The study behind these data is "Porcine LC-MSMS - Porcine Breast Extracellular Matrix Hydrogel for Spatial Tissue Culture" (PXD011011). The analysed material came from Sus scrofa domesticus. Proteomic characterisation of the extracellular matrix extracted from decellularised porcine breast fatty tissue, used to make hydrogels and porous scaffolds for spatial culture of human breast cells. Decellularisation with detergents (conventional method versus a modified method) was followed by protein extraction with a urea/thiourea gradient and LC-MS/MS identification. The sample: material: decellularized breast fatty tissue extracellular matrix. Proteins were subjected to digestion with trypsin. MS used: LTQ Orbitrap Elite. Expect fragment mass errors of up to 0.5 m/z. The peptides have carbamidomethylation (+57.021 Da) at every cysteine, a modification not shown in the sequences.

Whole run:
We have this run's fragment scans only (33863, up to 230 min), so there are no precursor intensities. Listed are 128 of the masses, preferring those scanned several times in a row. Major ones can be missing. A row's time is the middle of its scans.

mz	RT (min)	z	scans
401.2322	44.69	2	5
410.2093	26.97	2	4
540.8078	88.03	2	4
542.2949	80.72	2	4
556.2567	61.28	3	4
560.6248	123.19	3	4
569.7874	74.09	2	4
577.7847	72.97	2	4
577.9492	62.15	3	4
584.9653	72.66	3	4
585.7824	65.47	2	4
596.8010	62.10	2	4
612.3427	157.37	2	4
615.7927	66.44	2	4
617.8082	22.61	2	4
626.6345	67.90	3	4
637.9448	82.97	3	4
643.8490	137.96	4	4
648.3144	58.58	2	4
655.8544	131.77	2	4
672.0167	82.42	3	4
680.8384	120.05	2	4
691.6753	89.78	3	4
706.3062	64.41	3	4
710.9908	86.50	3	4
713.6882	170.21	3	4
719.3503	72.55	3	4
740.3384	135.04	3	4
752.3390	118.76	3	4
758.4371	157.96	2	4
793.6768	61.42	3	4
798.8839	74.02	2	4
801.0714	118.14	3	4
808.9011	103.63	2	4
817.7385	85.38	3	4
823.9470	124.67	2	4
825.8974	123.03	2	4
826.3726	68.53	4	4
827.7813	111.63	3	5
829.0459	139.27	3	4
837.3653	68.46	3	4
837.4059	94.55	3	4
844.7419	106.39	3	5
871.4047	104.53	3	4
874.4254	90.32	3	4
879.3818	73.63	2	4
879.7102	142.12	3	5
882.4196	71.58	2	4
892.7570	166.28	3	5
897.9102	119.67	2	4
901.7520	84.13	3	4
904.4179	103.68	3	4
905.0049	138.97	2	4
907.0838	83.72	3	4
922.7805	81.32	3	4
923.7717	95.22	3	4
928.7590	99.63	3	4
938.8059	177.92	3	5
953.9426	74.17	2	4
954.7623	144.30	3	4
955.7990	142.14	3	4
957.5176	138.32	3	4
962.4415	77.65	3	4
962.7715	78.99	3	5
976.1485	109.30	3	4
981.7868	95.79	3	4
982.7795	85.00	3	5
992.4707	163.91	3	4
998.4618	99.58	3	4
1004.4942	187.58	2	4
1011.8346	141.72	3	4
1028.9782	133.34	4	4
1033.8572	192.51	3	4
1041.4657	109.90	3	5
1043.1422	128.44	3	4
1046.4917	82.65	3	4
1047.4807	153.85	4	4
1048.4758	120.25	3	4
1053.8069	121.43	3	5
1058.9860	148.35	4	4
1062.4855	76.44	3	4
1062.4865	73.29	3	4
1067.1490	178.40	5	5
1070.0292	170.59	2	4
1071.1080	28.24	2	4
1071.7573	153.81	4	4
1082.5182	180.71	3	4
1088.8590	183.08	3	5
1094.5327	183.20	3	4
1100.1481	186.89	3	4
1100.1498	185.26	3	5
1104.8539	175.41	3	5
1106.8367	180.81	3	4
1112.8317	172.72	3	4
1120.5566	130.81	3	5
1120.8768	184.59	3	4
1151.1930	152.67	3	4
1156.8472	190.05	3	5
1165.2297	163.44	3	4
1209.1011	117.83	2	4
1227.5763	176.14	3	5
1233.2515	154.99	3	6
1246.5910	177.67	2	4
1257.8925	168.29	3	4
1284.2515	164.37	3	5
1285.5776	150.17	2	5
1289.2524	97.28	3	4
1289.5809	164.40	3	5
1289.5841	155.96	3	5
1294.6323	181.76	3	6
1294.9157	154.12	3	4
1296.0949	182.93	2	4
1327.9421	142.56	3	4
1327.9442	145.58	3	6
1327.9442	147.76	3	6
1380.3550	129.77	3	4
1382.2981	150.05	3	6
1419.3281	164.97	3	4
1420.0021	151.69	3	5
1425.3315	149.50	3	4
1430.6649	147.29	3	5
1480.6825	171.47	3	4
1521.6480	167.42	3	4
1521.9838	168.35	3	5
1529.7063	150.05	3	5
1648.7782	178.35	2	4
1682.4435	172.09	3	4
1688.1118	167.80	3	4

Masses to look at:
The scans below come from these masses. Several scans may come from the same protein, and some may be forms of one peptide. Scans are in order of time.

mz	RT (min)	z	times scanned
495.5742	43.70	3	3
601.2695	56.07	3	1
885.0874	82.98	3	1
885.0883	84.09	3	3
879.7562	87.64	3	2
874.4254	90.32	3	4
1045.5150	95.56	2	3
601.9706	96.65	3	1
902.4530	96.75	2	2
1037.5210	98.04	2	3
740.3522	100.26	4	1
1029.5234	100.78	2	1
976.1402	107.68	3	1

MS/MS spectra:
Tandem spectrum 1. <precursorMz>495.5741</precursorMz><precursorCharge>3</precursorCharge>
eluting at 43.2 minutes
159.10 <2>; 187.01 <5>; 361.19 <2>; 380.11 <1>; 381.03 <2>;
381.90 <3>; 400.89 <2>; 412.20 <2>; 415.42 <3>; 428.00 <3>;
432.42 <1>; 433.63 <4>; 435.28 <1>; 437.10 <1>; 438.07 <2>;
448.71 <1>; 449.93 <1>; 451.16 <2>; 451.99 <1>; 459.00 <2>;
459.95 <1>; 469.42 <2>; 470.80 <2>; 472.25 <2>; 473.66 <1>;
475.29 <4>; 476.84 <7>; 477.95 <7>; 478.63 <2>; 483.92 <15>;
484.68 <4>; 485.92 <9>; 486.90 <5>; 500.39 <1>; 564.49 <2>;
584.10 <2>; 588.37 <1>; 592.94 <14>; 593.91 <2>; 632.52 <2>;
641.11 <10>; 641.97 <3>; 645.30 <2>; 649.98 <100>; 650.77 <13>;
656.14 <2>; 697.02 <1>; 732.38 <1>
Fragment matches: 475.29 (y4), 415.42 (y8^2+), 564.49 (y11^2+ +KP(+15.99)G), 592.94 (y12^2+ +G), 649.98 (y13^2+ +N), 187.01 (b2 +GE), 485.92 (b5 +NGK), 641.11 (y13-H2O^2+ or y13-NH3^2+)
Assignment: GENGKP(+15.99)GPSGLNGER
Probability correct: 0.70
Close rivals: something else (confidence 0.30)

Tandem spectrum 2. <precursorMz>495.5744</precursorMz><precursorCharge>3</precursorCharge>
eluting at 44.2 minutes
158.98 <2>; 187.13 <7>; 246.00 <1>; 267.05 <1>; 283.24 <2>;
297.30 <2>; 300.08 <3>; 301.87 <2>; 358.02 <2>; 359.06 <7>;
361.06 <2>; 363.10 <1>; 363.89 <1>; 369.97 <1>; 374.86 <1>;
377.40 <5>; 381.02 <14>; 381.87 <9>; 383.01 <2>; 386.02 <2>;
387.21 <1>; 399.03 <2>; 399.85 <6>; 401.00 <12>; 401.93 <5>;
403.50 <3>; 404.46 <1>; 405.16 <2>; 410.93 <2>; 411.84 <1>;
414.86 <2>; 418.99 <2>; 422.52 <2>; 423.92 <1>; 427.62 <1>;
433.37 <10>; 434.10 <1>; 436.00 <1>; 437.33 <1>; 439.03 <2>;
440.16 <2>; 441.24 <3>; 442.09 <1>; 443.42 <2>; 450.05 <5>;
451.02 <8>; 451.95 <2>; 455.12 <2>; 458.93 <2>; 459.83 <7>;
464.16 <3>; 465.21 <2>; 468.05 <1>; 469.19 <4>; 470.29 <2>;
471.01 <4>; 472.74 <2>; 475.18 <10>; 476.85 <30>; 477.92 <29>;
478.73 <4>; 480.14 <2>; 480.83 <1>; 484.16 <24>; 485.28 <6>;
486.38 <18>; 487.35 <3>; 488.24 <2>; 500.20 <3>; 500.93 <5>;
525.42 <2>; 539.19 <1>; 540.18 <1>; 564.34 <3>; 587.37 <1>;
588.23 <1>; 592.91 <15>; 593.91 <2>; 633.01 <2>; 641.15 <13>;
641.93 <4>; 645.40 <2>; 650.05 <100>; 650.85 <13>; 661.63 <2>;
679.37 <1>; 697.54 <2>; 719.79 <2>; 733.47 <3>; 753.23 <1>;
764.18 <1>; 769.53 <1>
Fragment matches: 475.18 (y4), 645.40 (y6 +GL), 564.34 (y11^2+), 592.91 (y12^2+ +G), 650.05 (y13^2+ +N), 476.85 (y14^3+ +E), 187.13 (b2 +GE), 486.38 (b5 +NGK), 377.40 (b8^2+ +P(+15.99)GP), 641.15 (y13-H2O^2+), 487.35 (b5 isotope)
Assignment: GENGKP(+15.99)GPSGLNGER
Probability correct: 0.70
Close rivals: something else (confidence 0.30)

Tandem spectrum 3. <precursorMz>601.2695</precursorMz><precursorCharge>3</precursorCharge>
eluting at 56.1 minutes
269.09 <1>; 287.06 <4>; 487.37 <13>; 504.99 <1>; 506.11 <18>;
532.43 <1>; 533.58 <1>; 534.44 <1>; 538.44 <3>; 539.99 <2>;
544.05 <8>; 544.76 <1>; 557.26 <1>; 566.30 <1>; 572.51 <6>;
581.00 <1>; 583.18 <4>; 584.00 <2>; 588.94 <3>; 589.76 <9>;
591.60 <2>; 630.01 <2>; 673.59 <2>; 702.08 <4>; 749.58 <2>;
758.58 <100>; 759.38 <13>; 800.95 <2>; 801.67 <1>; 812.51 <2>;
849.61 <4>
Fragment matches: 487.37 (y10^2+), 572.51 (y12^2+ +GL), 630.01 (y13^2+ +D), 673.59 (y14^2+ +S), 702.08 (y15^2+ +G), 758.58 (y16^2+ +P(+15.99)), 506.11 (y16^3+), 287.06 (b3 +DGN), 749.58 (y16-H2O^2+)
Assignment: DGNP(+15.99)GSDGLP(+15.99)GRDGAP(+15.99)GSK
Probability correct: 0.40
Close rivals: something else (confidence 0.60)

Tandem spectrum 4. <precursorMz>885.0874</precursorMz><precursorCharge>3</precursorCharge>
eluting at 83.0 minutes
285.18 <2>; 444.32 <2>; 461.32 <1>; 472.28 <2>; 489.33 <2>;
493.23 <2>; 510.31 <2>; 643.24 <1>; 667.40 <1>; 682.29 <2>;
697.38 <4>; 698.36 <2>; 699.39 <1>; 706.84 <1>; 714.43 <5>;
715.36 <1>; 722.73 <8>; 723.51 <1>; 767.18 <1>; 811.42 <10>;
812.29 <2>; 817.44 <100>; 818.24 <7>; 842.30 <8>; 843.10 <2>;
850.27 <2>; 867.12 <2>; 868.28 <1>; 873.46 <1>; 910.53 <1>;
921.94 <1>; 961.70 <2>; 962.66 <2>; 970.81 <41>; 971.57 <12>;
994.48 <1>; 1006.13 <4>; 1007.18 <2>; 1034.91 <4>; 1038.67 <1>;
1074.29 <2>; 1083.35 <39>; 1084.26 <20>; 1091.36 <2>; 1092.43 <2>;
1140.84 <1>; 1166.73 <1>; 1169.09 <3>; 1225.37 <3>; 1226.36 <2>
Fragment matches: 811.42 (y9), 510.31 (y17^3+), 842.30 (y19^2+ +PG), 970.81 (y22^2+ +P(+15.99)GS), 1006.13 (y23^2+ +A), 1034.91 (y24^2+ +G), 1083.35 (y25^2+ +P), 722.73 (y25^3+), 1225.37 (y28^2+ +P(+15.99)GN), 817.44 (y28^3+), 714.43 (b8), 1074.29 (y25-H2O^2+), 697.38 (b8-NH3), 698.36 (b8-NH3 isotope), 715.36 (b8 isotope), 812.29 (y9 isotope)
Assignment: GFP(+15.99)GNPGAP(+15.99)GSPGPAGHQGAVGSP(+15.99)GPAGPR
Probability correct: 0.25
Close rivals: GFP(+15.99)GNPGAPGSP(+15.99)GPAGHQGAVGSP(+15.99)GPAGPR (confidence 0.10); something else (confidence 0.65)

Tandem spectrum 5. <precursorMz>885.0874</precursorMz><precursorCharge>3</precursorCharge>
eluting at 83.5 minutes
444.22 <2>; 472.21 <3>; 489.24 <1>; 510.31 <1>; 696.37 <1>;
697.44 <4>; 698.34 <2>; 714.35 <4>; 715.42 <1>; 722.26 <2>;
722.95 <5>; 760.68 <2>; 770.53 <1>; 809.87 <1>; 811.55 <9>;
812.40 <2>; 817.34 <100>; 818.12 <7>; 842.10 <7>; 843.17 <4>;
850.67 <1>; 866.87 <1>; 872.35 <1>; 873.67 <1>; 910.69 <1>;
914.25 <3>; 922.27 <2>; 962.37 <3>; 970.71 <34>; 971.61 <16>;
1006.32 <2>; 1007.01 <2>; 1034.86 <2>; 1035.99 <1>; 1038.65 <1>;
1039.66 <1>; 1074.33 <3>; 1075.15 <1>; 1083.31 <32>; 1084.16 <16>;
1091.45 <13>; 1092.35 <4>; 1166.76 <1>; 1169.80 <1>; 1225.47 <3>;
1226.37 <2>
Fragment matches: 811.55 (y9), 842.10 (y19^2+), 914.25 (y21^2+ +GS), 970.71 (y22^2+ +P(+15.99)), 1083.31 (y25^2+ +PGA), 1225.47 (y28^2+ +P(+15.99)GN), 817.34 (y28^3+), 714.35 (b8), 922.27 (b21^2+), 1074.33 (y25-H2O^2+), 697.44 (b8-NH3), 698.34 (b8-NH3 isotope), 715.42 (b8 isotope), 812.40 (y9 isotope)
Assignment: GFP(+15.99)GNPGAP(+15.99)GSPGPAGHQGAVGSP(+15.99)GPAGPR
Probability correct: 0.30
Close rivals: something else (confidence 0.70)

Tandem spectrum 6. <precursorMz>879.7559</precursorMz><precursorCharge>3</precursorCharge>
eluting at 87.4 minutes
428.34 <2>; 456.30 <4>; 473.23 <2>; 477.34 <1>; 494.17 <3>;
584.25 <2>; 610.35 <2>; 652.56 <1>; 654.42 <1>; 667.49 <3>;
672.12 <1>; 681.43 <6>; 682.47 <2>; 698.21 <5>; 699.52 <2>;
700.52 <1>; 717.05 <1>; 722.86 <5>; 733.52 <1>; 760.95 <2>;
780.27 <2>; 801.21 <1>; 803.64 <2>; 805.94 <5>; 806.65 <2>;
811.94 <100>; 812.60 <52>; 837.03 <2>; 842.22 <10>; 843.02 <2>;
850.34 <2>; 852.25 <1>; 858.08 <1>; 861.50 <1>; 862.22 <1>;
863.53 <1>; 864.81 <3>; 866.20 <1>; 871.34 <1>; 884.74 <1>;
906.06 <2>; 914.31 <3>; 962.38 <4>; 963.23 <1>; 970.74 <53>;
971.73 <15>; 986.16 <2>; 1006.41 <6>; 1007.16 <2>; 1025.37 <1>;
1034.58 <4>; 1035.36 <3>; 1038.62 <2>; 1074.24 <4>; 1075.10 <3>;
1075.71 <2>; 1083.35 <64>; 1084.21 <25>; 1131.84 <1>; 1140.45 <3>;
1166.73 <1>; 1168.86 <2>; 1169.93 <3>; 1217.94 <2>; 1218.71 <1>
Fragment matches: 667.49 (y7), 1038.62 (y12), 842.22 (y19^2+), 970.74 (y22^2+ +P(+15.99)GS), 1083.35 (y25^2+ +PGA), 1168.86 (y27^2+ +GN), 811.94 (y28^3+ +P), 473.23 (b5), 698.21 (b8 +PGA), 610.35 (b7-NH3)
Assignment: GFPGNPGAP(+15.99)GSPGPAGHQGAVGSP(+15.99)GPAGPR
Probability correct: 0.20
Close rivals: GFPGNPGAPGSP(+15.99)GPAGHQGAVGSP(+15.99)GPAGPR (confidence 0.10); something else (confidence 0.70)

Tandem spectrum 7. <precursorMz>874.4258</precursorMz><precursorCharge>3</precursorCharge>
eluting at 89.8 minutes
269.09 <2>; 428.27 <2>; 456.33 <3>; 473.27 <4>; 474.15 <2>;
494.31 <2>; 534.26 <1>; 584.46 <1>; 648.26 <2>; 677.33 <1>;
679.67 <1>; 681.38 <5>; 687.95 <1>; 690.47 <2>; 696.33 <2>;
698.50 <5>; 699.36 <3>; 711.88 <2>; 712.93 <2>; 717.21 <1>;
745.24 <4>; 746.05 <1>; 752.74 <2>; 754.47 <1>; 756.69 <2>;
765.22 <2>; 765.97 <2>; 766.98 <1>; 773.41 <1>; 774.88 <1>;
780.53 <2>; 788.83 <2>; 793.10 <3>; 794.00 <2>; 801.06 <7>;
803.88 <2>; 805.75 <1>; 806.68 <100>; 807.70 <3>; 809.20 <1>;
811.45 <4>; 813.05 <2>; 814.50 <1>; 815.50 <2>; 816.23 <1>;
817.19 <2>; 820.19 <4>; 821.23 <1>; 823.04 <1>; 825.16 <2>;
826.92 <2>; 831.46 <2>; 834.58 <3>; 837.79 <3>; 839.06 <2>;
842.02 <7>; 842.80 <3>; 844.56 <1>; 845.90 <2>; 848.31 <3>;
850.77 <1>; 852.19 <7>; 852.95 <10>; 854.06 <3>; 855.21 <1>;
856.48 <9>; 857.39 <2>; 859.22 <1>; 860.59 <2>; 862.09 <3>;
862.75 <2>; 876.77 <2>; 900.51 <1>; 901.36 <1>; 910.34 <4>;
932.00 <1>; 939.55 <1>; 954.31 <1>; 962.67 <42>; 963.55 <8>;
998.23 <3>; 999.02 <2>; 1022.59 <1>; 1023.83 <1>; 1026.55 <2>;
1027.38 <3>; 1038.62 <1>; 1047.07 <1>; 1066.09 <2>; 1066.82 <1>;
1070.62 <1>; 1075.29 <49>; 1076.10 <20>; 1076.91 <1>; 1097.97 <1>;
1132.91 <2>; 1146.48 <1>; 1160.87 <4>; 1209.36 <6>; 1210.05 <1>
Fragment matches: 811.45 (y9), 910.34 (y10 +V), 765.22 (y17^2+), 842.02 (y19^2+ +PG), 962.67 (y22^2+ +PGS), 998.23 (y23^2+ +A), 1075.29 (y25^2+ +PG), 1160.87 (y27^2+ +GN), 1209.36 (y28^2+ +P), 806.68 (y28^3+), 473.27 (b5), 698.50 (b8 +PGA), 856.48 (b20^2+), 699.36 (b8 isotope)
Assignment: GFPGNPGAPGSPGPAGHQGAVGSP(+15.99)GPAGPR
Probability correct: 0.65
Close rivals: something else (confidence 0.35)

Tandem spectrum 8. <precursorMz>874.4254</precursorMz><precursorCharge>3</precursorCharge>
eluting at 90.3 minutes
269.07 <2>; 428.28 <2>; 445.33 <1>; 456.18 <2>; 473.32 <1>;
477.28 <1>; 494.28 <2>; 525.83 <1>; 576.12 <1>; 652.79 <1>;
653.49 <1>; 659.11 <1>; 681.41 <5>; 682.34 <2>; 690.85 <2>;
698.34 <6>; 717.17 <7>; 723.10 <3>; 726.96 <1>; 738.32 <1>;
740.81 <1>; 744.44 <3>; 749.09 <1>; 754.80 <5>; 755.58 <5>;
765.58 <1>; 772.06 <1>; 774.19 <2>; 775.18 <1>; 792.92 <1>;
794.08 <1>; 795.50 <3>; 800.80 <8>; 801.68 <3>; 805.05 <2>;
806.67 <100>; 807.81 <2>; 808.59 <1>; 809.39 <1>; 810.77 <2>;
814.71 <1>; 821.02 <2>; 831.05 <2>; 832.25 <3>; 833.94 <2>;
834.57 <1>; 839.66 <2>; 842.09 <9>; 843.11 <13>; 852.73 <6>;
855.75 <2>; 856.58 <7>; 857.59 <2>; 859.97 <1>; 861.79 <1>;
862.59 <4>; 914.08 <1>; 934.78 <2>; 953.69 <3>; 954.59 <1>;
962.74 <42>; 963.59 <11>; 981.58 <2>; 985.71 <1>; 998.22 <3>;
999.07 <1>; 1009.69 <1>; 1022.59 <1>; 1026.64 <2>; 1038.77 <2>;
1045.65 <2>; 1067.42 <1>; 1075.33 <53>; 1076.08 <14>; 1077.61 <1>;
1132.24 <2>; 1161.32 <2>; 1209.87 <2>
Fragment matches: 1038.77 (y12), 842.09 (y19^2+), 962.74 (y22^2+ +PGS), 998.22 (y23^2+ +A), 1026.64 (y24^2+ +G), 1075.33 (y25^2+ +P), 806.67 (y28^3+ +PGN), 855.75 (y29^3+ +F), 698.34 (b8), 795.50 (b9 +P), 852.73 (b10 +G), 856.58 (b20^2+), 953.69 (y22-H2O^2+), 800.80 (y28-H2O^3+)
Assignment: GFPGNPGAPGSPGPAGHQGAVGSP(+15.99)GPAGPR
Probability correct: 0.20
Close rivals: GFPGNPGAPGSP(+15.99)GPAGHQGAVGSPGPAGPR (confidence 0.05); GFPGNPGAP(+15.99)GSPGPAGHQGAVGSPGPAGPR (confidence 0.05); something else (confidence 0.70)

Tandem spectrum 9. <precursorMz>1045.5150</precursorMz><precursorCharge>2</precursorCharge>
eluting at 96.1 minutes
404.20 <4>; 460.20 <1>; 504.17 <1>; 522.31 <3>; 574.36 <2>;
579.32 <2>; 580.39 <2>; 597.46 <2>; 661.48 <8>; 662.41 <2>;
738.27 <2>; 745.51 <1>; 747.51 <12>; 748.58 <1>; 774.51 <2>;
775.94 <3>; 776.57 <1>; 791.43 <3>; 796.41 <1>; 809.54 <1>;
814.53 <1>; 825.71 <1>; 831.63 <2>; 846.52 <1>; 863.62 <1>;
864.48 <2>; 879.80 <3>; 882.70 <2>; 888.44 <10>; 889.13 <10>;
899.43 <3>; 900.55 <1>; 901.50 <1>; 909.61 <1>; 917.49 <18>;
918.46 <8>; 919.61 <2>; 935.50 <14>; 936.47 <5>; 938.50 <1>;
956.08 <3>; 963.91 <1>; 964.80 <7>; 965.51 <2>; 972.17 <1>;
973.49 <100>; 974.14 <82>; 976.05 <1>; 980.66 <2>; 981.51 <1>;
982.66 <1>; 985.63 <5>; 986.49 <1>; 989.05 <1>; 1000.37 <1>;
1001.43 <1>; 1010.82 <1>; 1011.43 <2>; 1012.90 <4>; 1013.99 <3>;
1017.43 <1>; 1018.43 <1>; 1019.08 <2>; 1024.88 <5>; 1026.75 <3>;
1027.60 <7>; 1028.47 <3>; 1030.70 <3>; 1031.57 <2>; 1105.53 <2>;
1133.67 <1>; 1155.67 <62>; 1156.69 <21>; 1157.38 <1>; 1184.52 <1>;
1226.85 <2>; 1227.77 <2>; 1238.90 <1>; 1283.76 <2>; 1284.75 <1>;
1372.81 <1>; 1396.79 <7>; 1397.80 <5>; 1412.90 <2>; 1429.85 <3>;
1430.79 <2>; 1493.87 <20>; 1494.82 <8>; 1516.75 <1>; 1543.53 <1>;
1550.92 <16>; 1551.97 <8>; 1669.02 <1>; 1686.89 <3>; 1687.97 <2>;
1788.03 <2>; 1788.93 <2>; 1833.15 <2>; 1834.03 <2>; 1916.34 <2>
Fragment matches: 404.20 (y4), 661.48 (y7 +SGI), 985.63 (y11), 1155.67 (y13 +P(+15.99)G), 1226.85 (y14 +A), 1283.76 (y15 +G), 1396.79 (y16 +P(+15.99)), 1493.87 (y17 +P), 747.51 (y17^2+), 1550.92 (y18 +G), 775.94 (y18^2+), 973.49 (y22^2+), 597.46 (b7), 935.50 (b11), 1429.85 (b17), 1686.89 (b20 +SGI), 1788.03 (b21 +T), 522.31 (b6-H2O), 917.49 (b11-H2O), 888.44 (y10 or y20^2+), 662.41 (y7 isotope), 936.47 (b11 isotope), 986.49 (y11 isotope), 1156.69 (y13 isotope), 1284.75 (y15 isotope), 1397.80 (y16 isotope), 1430.79 (b17 isotope), 1494.82 (y17 isotope), 1551.97 (y18 isotope), 1687.97 (b20 isotope), 1788.93 (b21 isotope)
Assignment: GSP(+15.99)GPQGPP(+15.99)GAP(+15.99)GPGGISGITGAR
Probability correct: 0.65
Close rivals: something else (confidence 0.35)

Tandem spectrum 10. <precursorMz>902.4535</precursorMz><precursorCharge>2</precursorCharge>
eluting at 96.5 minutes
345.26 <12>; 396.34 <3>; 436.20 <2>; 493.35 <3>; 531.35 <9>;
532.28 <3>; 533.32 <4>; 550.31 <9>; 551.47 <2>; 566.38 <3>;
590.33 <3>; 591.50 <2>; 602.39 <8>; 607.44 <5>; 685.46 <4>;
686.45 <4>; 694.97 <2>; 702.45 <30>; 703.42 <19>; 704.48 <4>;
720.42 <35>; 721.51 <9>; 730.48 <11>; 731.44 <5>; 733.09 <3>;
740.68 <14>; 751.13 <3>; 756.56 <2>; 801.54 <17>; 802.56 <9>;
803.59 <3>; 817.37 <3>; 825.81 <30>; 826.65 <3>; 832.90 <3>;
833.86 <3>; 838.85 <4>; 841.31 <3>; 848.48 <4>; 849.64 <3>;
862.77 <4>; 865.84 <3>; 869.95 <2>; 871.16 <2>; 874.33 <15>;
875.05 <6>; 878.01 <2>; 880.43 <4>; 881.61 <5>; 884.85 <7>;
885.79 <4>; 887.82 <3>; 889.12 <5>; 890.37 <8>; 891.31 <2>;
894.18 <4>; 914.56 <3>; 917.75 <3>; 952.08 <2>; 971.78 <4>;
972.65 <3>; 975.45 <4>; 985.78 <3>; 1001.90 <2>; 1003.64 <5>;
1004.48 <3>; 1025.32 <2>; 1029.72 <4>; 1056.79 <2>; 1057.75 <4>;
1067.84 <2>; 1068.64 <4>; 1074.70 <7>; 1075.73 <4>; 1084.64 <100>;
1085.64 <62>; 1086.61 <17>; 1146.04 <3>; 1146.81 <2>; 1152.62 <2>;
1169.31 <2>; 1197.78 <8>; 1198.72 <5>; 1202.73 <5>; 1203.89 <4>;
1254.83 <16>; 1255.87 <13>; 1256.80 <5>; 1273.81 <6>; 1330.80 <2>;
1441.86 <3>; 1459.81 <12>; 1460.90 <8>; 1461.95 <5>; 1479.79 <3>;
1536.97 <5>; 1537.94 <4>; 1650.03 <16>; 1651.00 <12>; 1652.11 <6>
Fragment matches: 345.26 (y3 +P(+15.99)GR), 531.35 (y5 +GE), 602.39 (y6 +A), 730.48 (y8 +GA), 801.54 (y9 +A), 914.56 (y10 +L), 1084.64 (y12 +P(+15.99)G), 1197.78 (y13 +L), 1254.83 (y14 +G), 1479.79 (y16 +PQ), 740.68 (y16^2+), 1650.03 (y18 +P(+15.99)G), 825.81 (y18^2+), 874.33 (y19^2+ +P), 550.31 (b6), 607.44 (b7 +G), 720.42 (b8 +L), 1003.64 (b11 +P(+15.99)GL), 1074.70 (b12 +A), 1202.73 (b14 +GA), 1273.81 (b15 +A), 1330.80 (b16 +G), 1459.81 (b17 +E), 533.32 (b6-NH3), 590.33 (b7-NH3), 702.45 (b8-H2O), 1441.86 (b17-H2O), 551.47 (b6 isotope), 721.51 (b8 isotope), 731.44 (y8 isotope), 802.56 (y9 isotope), 1004.48 (b11 isotope), 1075.73 (b12 isotope), 1085.64 (y12 isotope), 1198.72 (y13 isotope), 1203.89 (b14 isotope), 1255.87 (y14 isotope), 1460.90 (b17 isotope), 1651.00 (y18 isotope)
Assignment: GPP(+15.99)GPQGLP(+15.99)GLAGAAGEP(+15.99)GR
Probability correct: 0.70
Close rivals: something else (confidence 0.30)

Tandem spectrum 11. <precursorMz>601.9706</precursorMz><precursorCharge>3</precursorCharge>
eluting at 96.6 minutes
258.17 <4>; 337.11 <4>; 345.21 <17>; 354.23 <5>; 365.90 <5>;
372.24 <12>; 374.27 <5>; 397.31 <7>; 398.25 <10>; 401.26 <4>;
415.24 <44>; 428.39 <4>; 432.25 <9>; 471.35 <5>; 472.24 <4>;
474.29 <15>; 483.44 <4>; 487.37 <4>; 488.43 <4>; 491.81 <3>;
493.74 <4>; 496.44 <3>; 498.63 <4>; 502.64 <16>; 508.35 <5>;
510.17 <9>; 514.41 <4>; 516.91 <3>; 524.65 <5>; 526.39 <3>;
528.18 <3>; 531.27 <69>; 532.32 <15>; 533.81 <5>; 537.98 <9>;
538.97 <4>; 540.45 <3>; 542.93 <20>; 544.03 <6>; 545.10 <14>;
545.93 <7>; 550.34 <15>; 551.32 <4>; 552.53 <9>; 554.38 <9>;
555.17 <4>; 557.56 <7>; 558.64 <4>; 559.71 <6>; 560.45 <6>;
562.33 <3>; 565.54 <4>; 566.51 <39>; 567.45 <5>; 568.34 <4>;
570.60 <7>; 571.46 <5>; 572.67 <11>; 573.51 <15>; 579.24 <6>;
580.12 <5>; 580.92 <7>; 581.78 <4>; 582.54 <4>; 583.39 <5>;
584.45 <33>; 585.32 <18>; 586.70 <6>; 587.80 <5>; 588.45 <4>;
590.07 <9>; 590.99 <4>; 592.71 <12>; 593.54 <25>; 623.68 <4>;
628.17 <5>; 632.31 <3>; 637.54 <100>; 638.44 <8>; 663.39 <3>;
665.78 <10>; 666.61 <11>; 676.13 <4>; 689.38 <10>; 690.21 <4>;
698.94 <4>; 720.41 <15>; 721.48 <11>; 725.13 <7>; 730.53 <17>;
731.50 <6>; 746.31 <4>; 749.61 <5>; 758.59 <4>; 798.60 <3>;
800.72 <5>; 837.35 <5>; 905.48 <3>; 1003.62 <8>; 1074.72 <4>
Fragment matches: 345.21 (y3 +P(+15.99)GR), 474.29 (y4 +E), 531.27 (y5 +G), 542.93 (y12^2+), 550.34 (b6), 720.41 (b8 +GL), 1003.62 (b11 +P(+15.99)GL), 502.64 (b11^2+), 537.98 (b12^2+ +A), 566.51 (b13^2+ +G), 637.54 (b15^2+ +AA), 665.78 (b16^2+ +G), 730.53 (b17^2+ or y8), 551.32 (b6 isotope)
Assignment: GPP(+15.99)GPQGLP(+15.99)GLAGAAGEP(+15.99)GR
Probability correct: 0.35
Close rivals: something else (confidence 0.65)

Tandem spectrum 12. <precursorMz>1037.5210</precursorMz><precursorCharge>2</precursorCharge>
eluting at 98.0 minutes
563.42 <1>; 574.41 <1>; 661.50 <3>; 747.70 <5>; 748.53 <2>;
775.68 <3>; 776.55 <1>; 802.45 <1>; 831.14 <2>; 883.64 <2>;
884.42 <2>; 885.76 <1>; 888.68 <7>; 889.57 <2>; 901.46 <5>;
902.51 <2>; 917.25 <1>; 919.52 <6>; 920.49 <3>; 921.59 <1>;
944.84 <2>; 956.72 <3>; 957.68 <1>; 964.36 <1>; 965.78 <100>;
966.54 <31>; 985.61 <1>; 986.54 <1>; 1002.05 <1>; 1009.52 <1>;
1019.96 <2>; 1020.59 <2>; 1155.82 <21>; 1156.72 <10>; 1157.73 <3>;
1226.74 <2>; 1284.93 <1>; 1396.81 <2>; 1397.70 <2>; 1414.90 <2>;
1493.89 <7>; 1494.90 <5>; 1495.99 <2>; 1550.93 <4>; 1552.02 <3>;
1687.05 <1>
Fragment matches: 574.41 (y6), 888.68 (y10), 1155.82 (y13 +P(+15.99)GP), 1493.89 (y17), 747.70 (y17^2+), 1550.93 (y18 +G), 965.78 (y22^2+), 919.52 (b11), 956.72 (y22-H2O^2+), 901.46 (b11-H2O), 889.57 (y10 isotope), 920.49 (b11 isotope), 1156.72 (y13 isotope), 1494.90 (y17 isotope), 1552.02 (y18 isotope)
Assignment: GSPGPQGPP(+15.99)GAP(+15.99)GPGGISGITGAR
Probability correct: 0.65
Close rivals: GSPGPQGPP(+15.99)GAPGP(+15.99)GGISGITGAR (confidence 0.10); something else (confidence 0.25)

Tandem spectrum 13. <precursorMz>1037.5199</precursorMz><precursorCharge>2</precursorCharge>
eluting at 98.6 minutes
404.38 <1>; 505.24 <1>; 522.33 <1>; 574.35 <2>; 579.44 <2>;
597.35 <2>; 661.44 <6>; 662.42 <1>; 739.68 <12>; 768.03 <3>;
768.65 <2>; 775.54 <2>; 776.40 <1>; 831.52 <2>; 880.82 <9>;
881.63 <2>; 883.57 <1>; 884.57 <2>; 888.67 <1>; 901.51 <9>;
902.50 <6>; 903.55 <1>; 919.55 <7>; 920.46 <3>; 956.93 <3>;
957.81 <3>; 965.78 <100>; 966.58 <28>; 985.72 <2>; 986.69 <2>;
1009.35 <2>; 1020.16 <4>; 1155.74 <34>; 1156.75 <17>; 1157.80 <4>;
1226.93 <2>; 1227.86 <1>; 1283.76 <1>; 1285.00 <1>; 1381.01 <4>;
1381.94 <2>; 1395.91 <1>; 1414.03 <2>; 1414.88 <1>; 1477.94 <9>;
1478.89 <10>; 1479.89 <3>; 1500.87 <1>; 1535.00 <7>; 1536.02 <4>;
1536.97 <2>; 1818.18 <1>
Fragment matches: 404.38 (y4), 661.44 (y7 +SGI), 888.67 (y10 +GGI), 985.72 (y11 +P), 1155.74 (y13 +P(+15.99)G), 1226.93 (y14 +A), 1381.01 (y16 +PG), 1477.94 (y17 +P), 739.68 (y17^2+), 1535.00 (y18 +G), 768.03 (y18^2+), 880.82 (y20^2+ +PQ), 965.78 (y22^2+ +P(+15.99)G), 597.35 (b7), 919.55 (b11), 1414.03 (b17), 1500.87 (b18 +S), 579.44 (b7-H2O), 901.51 (b11-H2O), 662.42 (y7 isotope), 920.46 (b11 isotope), 986.69 (y11 isotope), 1156.75 (y13 isotope), 1227.86 (y14 isotope), 1381.94 (y16 isotope), 1414.88 (b17 isotope), 1478.89 (y17 isotope), 1536.02 (y18 isotope)
Assignment: GSP(+15.99)GPQGPPGAP(+15.99)GPGGISGITGAR
Probability correct: 0.60
Close rivals: GSP(+15.99)GPQGPPGAPGP(+15.99)GGISGITGAR (confidence 0.10); something else (confidence 0.30)

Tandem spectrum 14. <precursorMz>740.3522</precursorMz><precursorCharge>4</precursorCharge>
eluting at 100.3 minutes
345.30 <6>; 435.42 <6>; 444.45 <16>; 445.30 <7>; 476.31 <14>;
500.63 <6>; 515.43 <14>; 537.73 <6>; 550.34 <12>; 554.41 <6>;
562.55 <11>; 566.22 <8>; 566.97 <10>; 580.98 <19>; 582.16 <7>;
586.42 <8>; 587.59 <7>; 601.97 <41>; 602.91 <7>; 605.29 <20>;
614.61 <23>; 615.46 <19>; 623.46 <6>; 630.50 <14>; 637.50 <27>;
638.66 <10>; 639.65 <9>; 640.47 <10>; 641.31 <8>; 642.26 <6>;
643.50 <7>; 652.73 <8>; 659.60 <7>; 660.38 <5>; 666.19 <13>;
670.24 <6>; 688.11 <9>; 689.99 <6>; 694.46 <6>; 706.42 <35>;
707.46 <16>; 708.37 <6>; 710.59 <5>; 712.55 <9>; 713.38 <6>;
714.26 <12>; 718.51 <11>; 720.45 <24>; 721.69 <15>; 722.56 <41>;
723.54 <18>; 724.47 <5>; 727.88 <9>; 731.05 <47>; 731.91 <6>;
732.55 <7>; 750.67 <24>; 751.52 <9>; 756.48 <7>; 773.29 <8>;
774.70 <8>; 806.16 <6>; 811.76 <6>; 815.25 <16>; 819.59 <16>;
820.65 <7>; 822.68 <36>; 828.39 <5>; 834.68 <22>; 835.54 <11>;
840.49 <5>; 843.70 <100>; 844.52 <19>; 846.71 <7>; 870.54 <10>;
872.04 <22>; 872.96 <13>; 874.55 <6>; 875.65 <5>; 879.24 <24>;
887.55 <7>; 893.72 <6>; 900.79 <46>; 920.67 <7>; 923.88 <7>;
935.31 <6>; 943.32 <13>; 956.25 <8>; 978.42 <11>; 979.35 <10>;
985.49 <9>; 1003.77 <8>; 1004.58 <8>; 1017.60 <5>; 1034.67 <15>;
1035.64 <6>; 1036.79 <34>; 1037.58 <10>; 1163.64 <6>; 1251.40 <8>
Fragment matches: 345.30 (y3 +P(+15.99)GR), 515.43 (y5 +GL), 630.50 (y6 +D), 887.55 (y9 +P(+15.99)GS), 444.45 (y9^2+), 843.70 (y17^2+), 943.32 (y20^2+ +GAA), 978.42 (y21^2+ +A), 652.73 (y21^3+), 550.34 (b6), 720.45 (b8 +GL), 601.97 (b14^2+), 666.19 (b16^2+ +AG), 1036.79 (b23^2+), 985.49 (b11-H2O)
Assignment: GPP(+15.99)GPQGLP(+15.99)GLAGAAGEP(+15.99)GRDGNP(+15.99)GSDGLP(+15.99)GR
Probability correct: 0.60
Close rivals: something else (confidence 0.40)

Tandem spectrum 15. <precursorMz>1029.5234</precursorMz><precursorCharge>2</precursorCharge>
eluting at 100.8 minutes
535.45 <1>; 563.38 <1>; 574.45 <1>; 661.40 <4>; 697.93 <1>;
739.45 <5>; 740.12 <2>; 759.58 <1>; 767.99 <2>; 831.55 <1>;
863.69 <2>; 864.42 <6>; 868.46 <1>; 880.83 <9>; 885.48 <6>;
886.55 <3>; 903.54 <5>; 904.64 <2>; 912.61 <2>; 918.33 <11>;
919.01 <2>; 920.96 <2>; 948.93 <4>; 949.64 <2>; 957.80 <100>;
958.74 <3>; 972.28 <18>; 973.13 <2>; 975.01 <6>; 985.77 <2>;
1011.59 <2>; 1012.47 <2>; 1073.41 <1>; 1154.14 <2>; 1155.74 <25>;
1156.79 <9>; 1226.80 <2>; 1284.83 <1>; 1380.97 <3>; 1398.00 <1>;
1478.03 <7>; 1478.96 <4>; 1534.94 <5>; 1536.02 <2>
Fragment matches: 574.45 (y6), 831.55 (y9 +GIS), 1155.74 (y13), 1380.97 (y16 +PGA), 1478.03 (y17 +P), 739.45 (y17^2+), 1534.94 (y18 +G), 880.83 (y20^2+ +PQ), 957.80 (y22^2+ +PG), 903.54 (b11), 885.48 (b11-H2O), 904.64 (b11 isotope), 1156.79 (y13 isotope), 1478.96 (y17 isotope), 1536.02 (y18 isotope)
Assignment: GSPGPQGPPGAP(+15.99)GPGGISGITGAR
Probability correct: 0.70
Close rivals: something else (confidence 0.30)

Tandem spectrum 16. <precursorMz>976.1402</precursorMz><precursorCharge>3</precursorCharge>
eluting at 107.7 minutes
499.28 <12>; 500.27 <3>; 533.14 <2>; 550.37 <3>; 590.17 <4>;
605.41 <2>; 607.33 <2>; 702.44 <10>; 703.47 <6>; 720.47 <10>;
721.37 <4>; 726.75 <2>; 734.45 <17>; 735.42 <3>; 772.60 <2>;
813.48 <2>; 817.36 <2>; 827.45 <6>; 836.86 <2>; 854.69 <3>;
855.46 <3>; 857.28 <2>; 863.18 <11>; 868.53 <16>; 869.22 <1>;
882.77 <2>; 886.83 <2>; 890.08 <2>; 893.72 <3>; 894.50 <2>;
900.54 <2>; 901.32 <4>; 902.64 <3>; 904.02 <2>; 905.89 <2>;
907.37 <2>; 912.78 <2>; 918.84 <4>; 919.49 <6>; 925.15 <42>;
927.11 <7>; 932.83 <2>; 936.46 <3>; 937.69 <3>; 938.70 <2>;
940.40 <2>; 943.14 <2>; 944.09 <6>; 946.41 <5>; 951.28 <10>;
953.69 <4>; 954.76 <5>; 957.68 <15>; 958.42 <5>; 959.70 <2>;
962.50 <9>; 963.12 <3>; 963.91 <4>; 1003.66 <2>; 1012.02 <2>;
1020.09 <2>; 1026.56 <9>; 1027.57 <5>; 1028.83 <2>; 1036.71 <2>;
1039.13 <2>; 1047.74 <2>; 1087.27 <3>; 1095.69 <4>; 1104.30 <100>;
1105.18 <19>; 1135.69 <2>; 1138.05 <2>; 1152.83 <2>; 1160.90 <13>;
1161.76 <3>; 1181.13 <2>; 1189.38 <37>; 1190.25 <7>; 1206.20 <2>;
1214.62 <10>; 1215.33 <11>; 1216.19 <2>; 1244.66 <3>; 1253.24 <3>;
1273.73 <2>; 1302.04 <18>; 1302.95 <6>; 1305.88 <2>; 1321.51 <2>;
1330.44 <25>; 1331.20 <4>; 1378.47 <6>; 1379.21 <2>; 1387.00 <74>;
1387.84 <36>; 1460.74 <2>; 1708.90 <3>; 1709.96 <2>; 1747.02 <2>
Fragment matches: 499.28 (y5), 855.46 (y9), 1026.56 (y11 +GN), 734.45 (y15^2+), 827.45 (y17^2+ +GE), 863.18 (y18^2+ +A), 927.11 (y20^2+ +GA), 962.50 (y21^2+ +A), 1047.74 (y23^2+ +GL), 1104.30 (y24^2+ +P(+15.99)), 1160.90 (y25^2+ +L), 1189.38 (y26^2+ +G), 1253.24 (y27^2+ +Q), 1302.04 (y28^2+ +P), 868.53 (y28^3+), 1330.44 (y29^2+ +G), 1387.00 (y30^2+ +P(+15.99)), 925.15 (y30^3+), 550.37 (b6), 720.47 (b8 +GL), 893.72 (b20^2+), 1036.71 (b23^2+ +DGN), 1214.62 (b27^2+), 702.44 (b8-H2O), 951.28 (b21^2+ or y31-H2O^3+), 500.27 (y5 isotope), 721.37 (b8 isotope), 1027.57 (y11 isotope)
Assignment: GPP(+15.99)GPQGLP(+15.99)GLAGAAGEP(+15.99)GRDGNPGSDGLPGR
Probability correct: 0.70
Close rivals: something else (confidence 0.30)

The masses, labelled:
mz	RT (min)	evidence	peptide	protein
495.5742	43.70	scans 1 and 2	GENGKP(+15.99)GPSGLNGER (uncertain)	COL3A1, if the peptide is right
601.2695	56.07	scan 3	DGNP(+15.99)GSDGLP(+15.99)GRDGAP(+15.99)GSK (only a guess)	COL3A1, if the peptide is right
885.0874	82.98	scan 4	GFP(+15.99)GNPGAP(+15.99)GSPGPAGHQGAVGSP(+15.99)GPAGPR (only a guess)	COL3A1, if the peptide is right
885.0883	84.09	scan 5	GFP(+15.99)GNPGAP(+15.99)GSPGPAGHQGAVGSP(+15.99)GPAGPR (only a guess)	COL3A1, if the peptide is right
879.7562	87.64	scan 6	GFPGNPGAP(+15.99)GSPGPAGHQGAVGSP(+15.99)GPAGPR (only a guess)	COL3A1, if the peptide is right
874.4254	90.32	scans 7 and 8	GFPGNPGAPGSPGPAGHQGAVGSP(+15.99)GPAGPR (uncertain)	COL3A1, if the peptide is right
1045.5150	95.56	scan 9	GSP(+15.99)GPQGPP(+15.99)GAP(+15.99)GPGGISGITGAR (uncertain)	COL3A1, if the peptide is right
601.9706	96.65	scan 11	GPP(+15.99)GPQGLP(+15.99)GLAGAAGEP(+15.99)GR (only a guess)	COL3A1, if the peptide is right
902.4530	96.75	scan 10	GPP(+15.99)GPQGLP(+15.99)GLAGAAGEP(+15.99)GR (uncertain)	COL3A1, if the peptide is right
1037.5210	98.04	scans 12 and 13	GSPGPQGPP(+15.99)GAP(+15.99)GPGGISGITGAR (uncertain)	COL3A1, if the peptide is right
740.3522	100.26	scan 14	GPP(+15.99)GPQGLP(+15.99)GLAGAAGEP(+15.99)GRDGNP(+15.99)GSDGLP(+15.99)GR (uncertain)	COL3A1, if the peptide is right
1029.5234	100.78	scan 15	GSPGPQGPPGAP(+15.99)GPGGISGITGAR (uncertain)	COL3A1, if the peptide is right
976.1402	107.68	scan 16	GPP(+15.99)GPQGLP(+15.99)GLAGAAGEP(+15.99)GRDGNPGSDGLPGR (uncertain)	COL3A1, if the peptide is right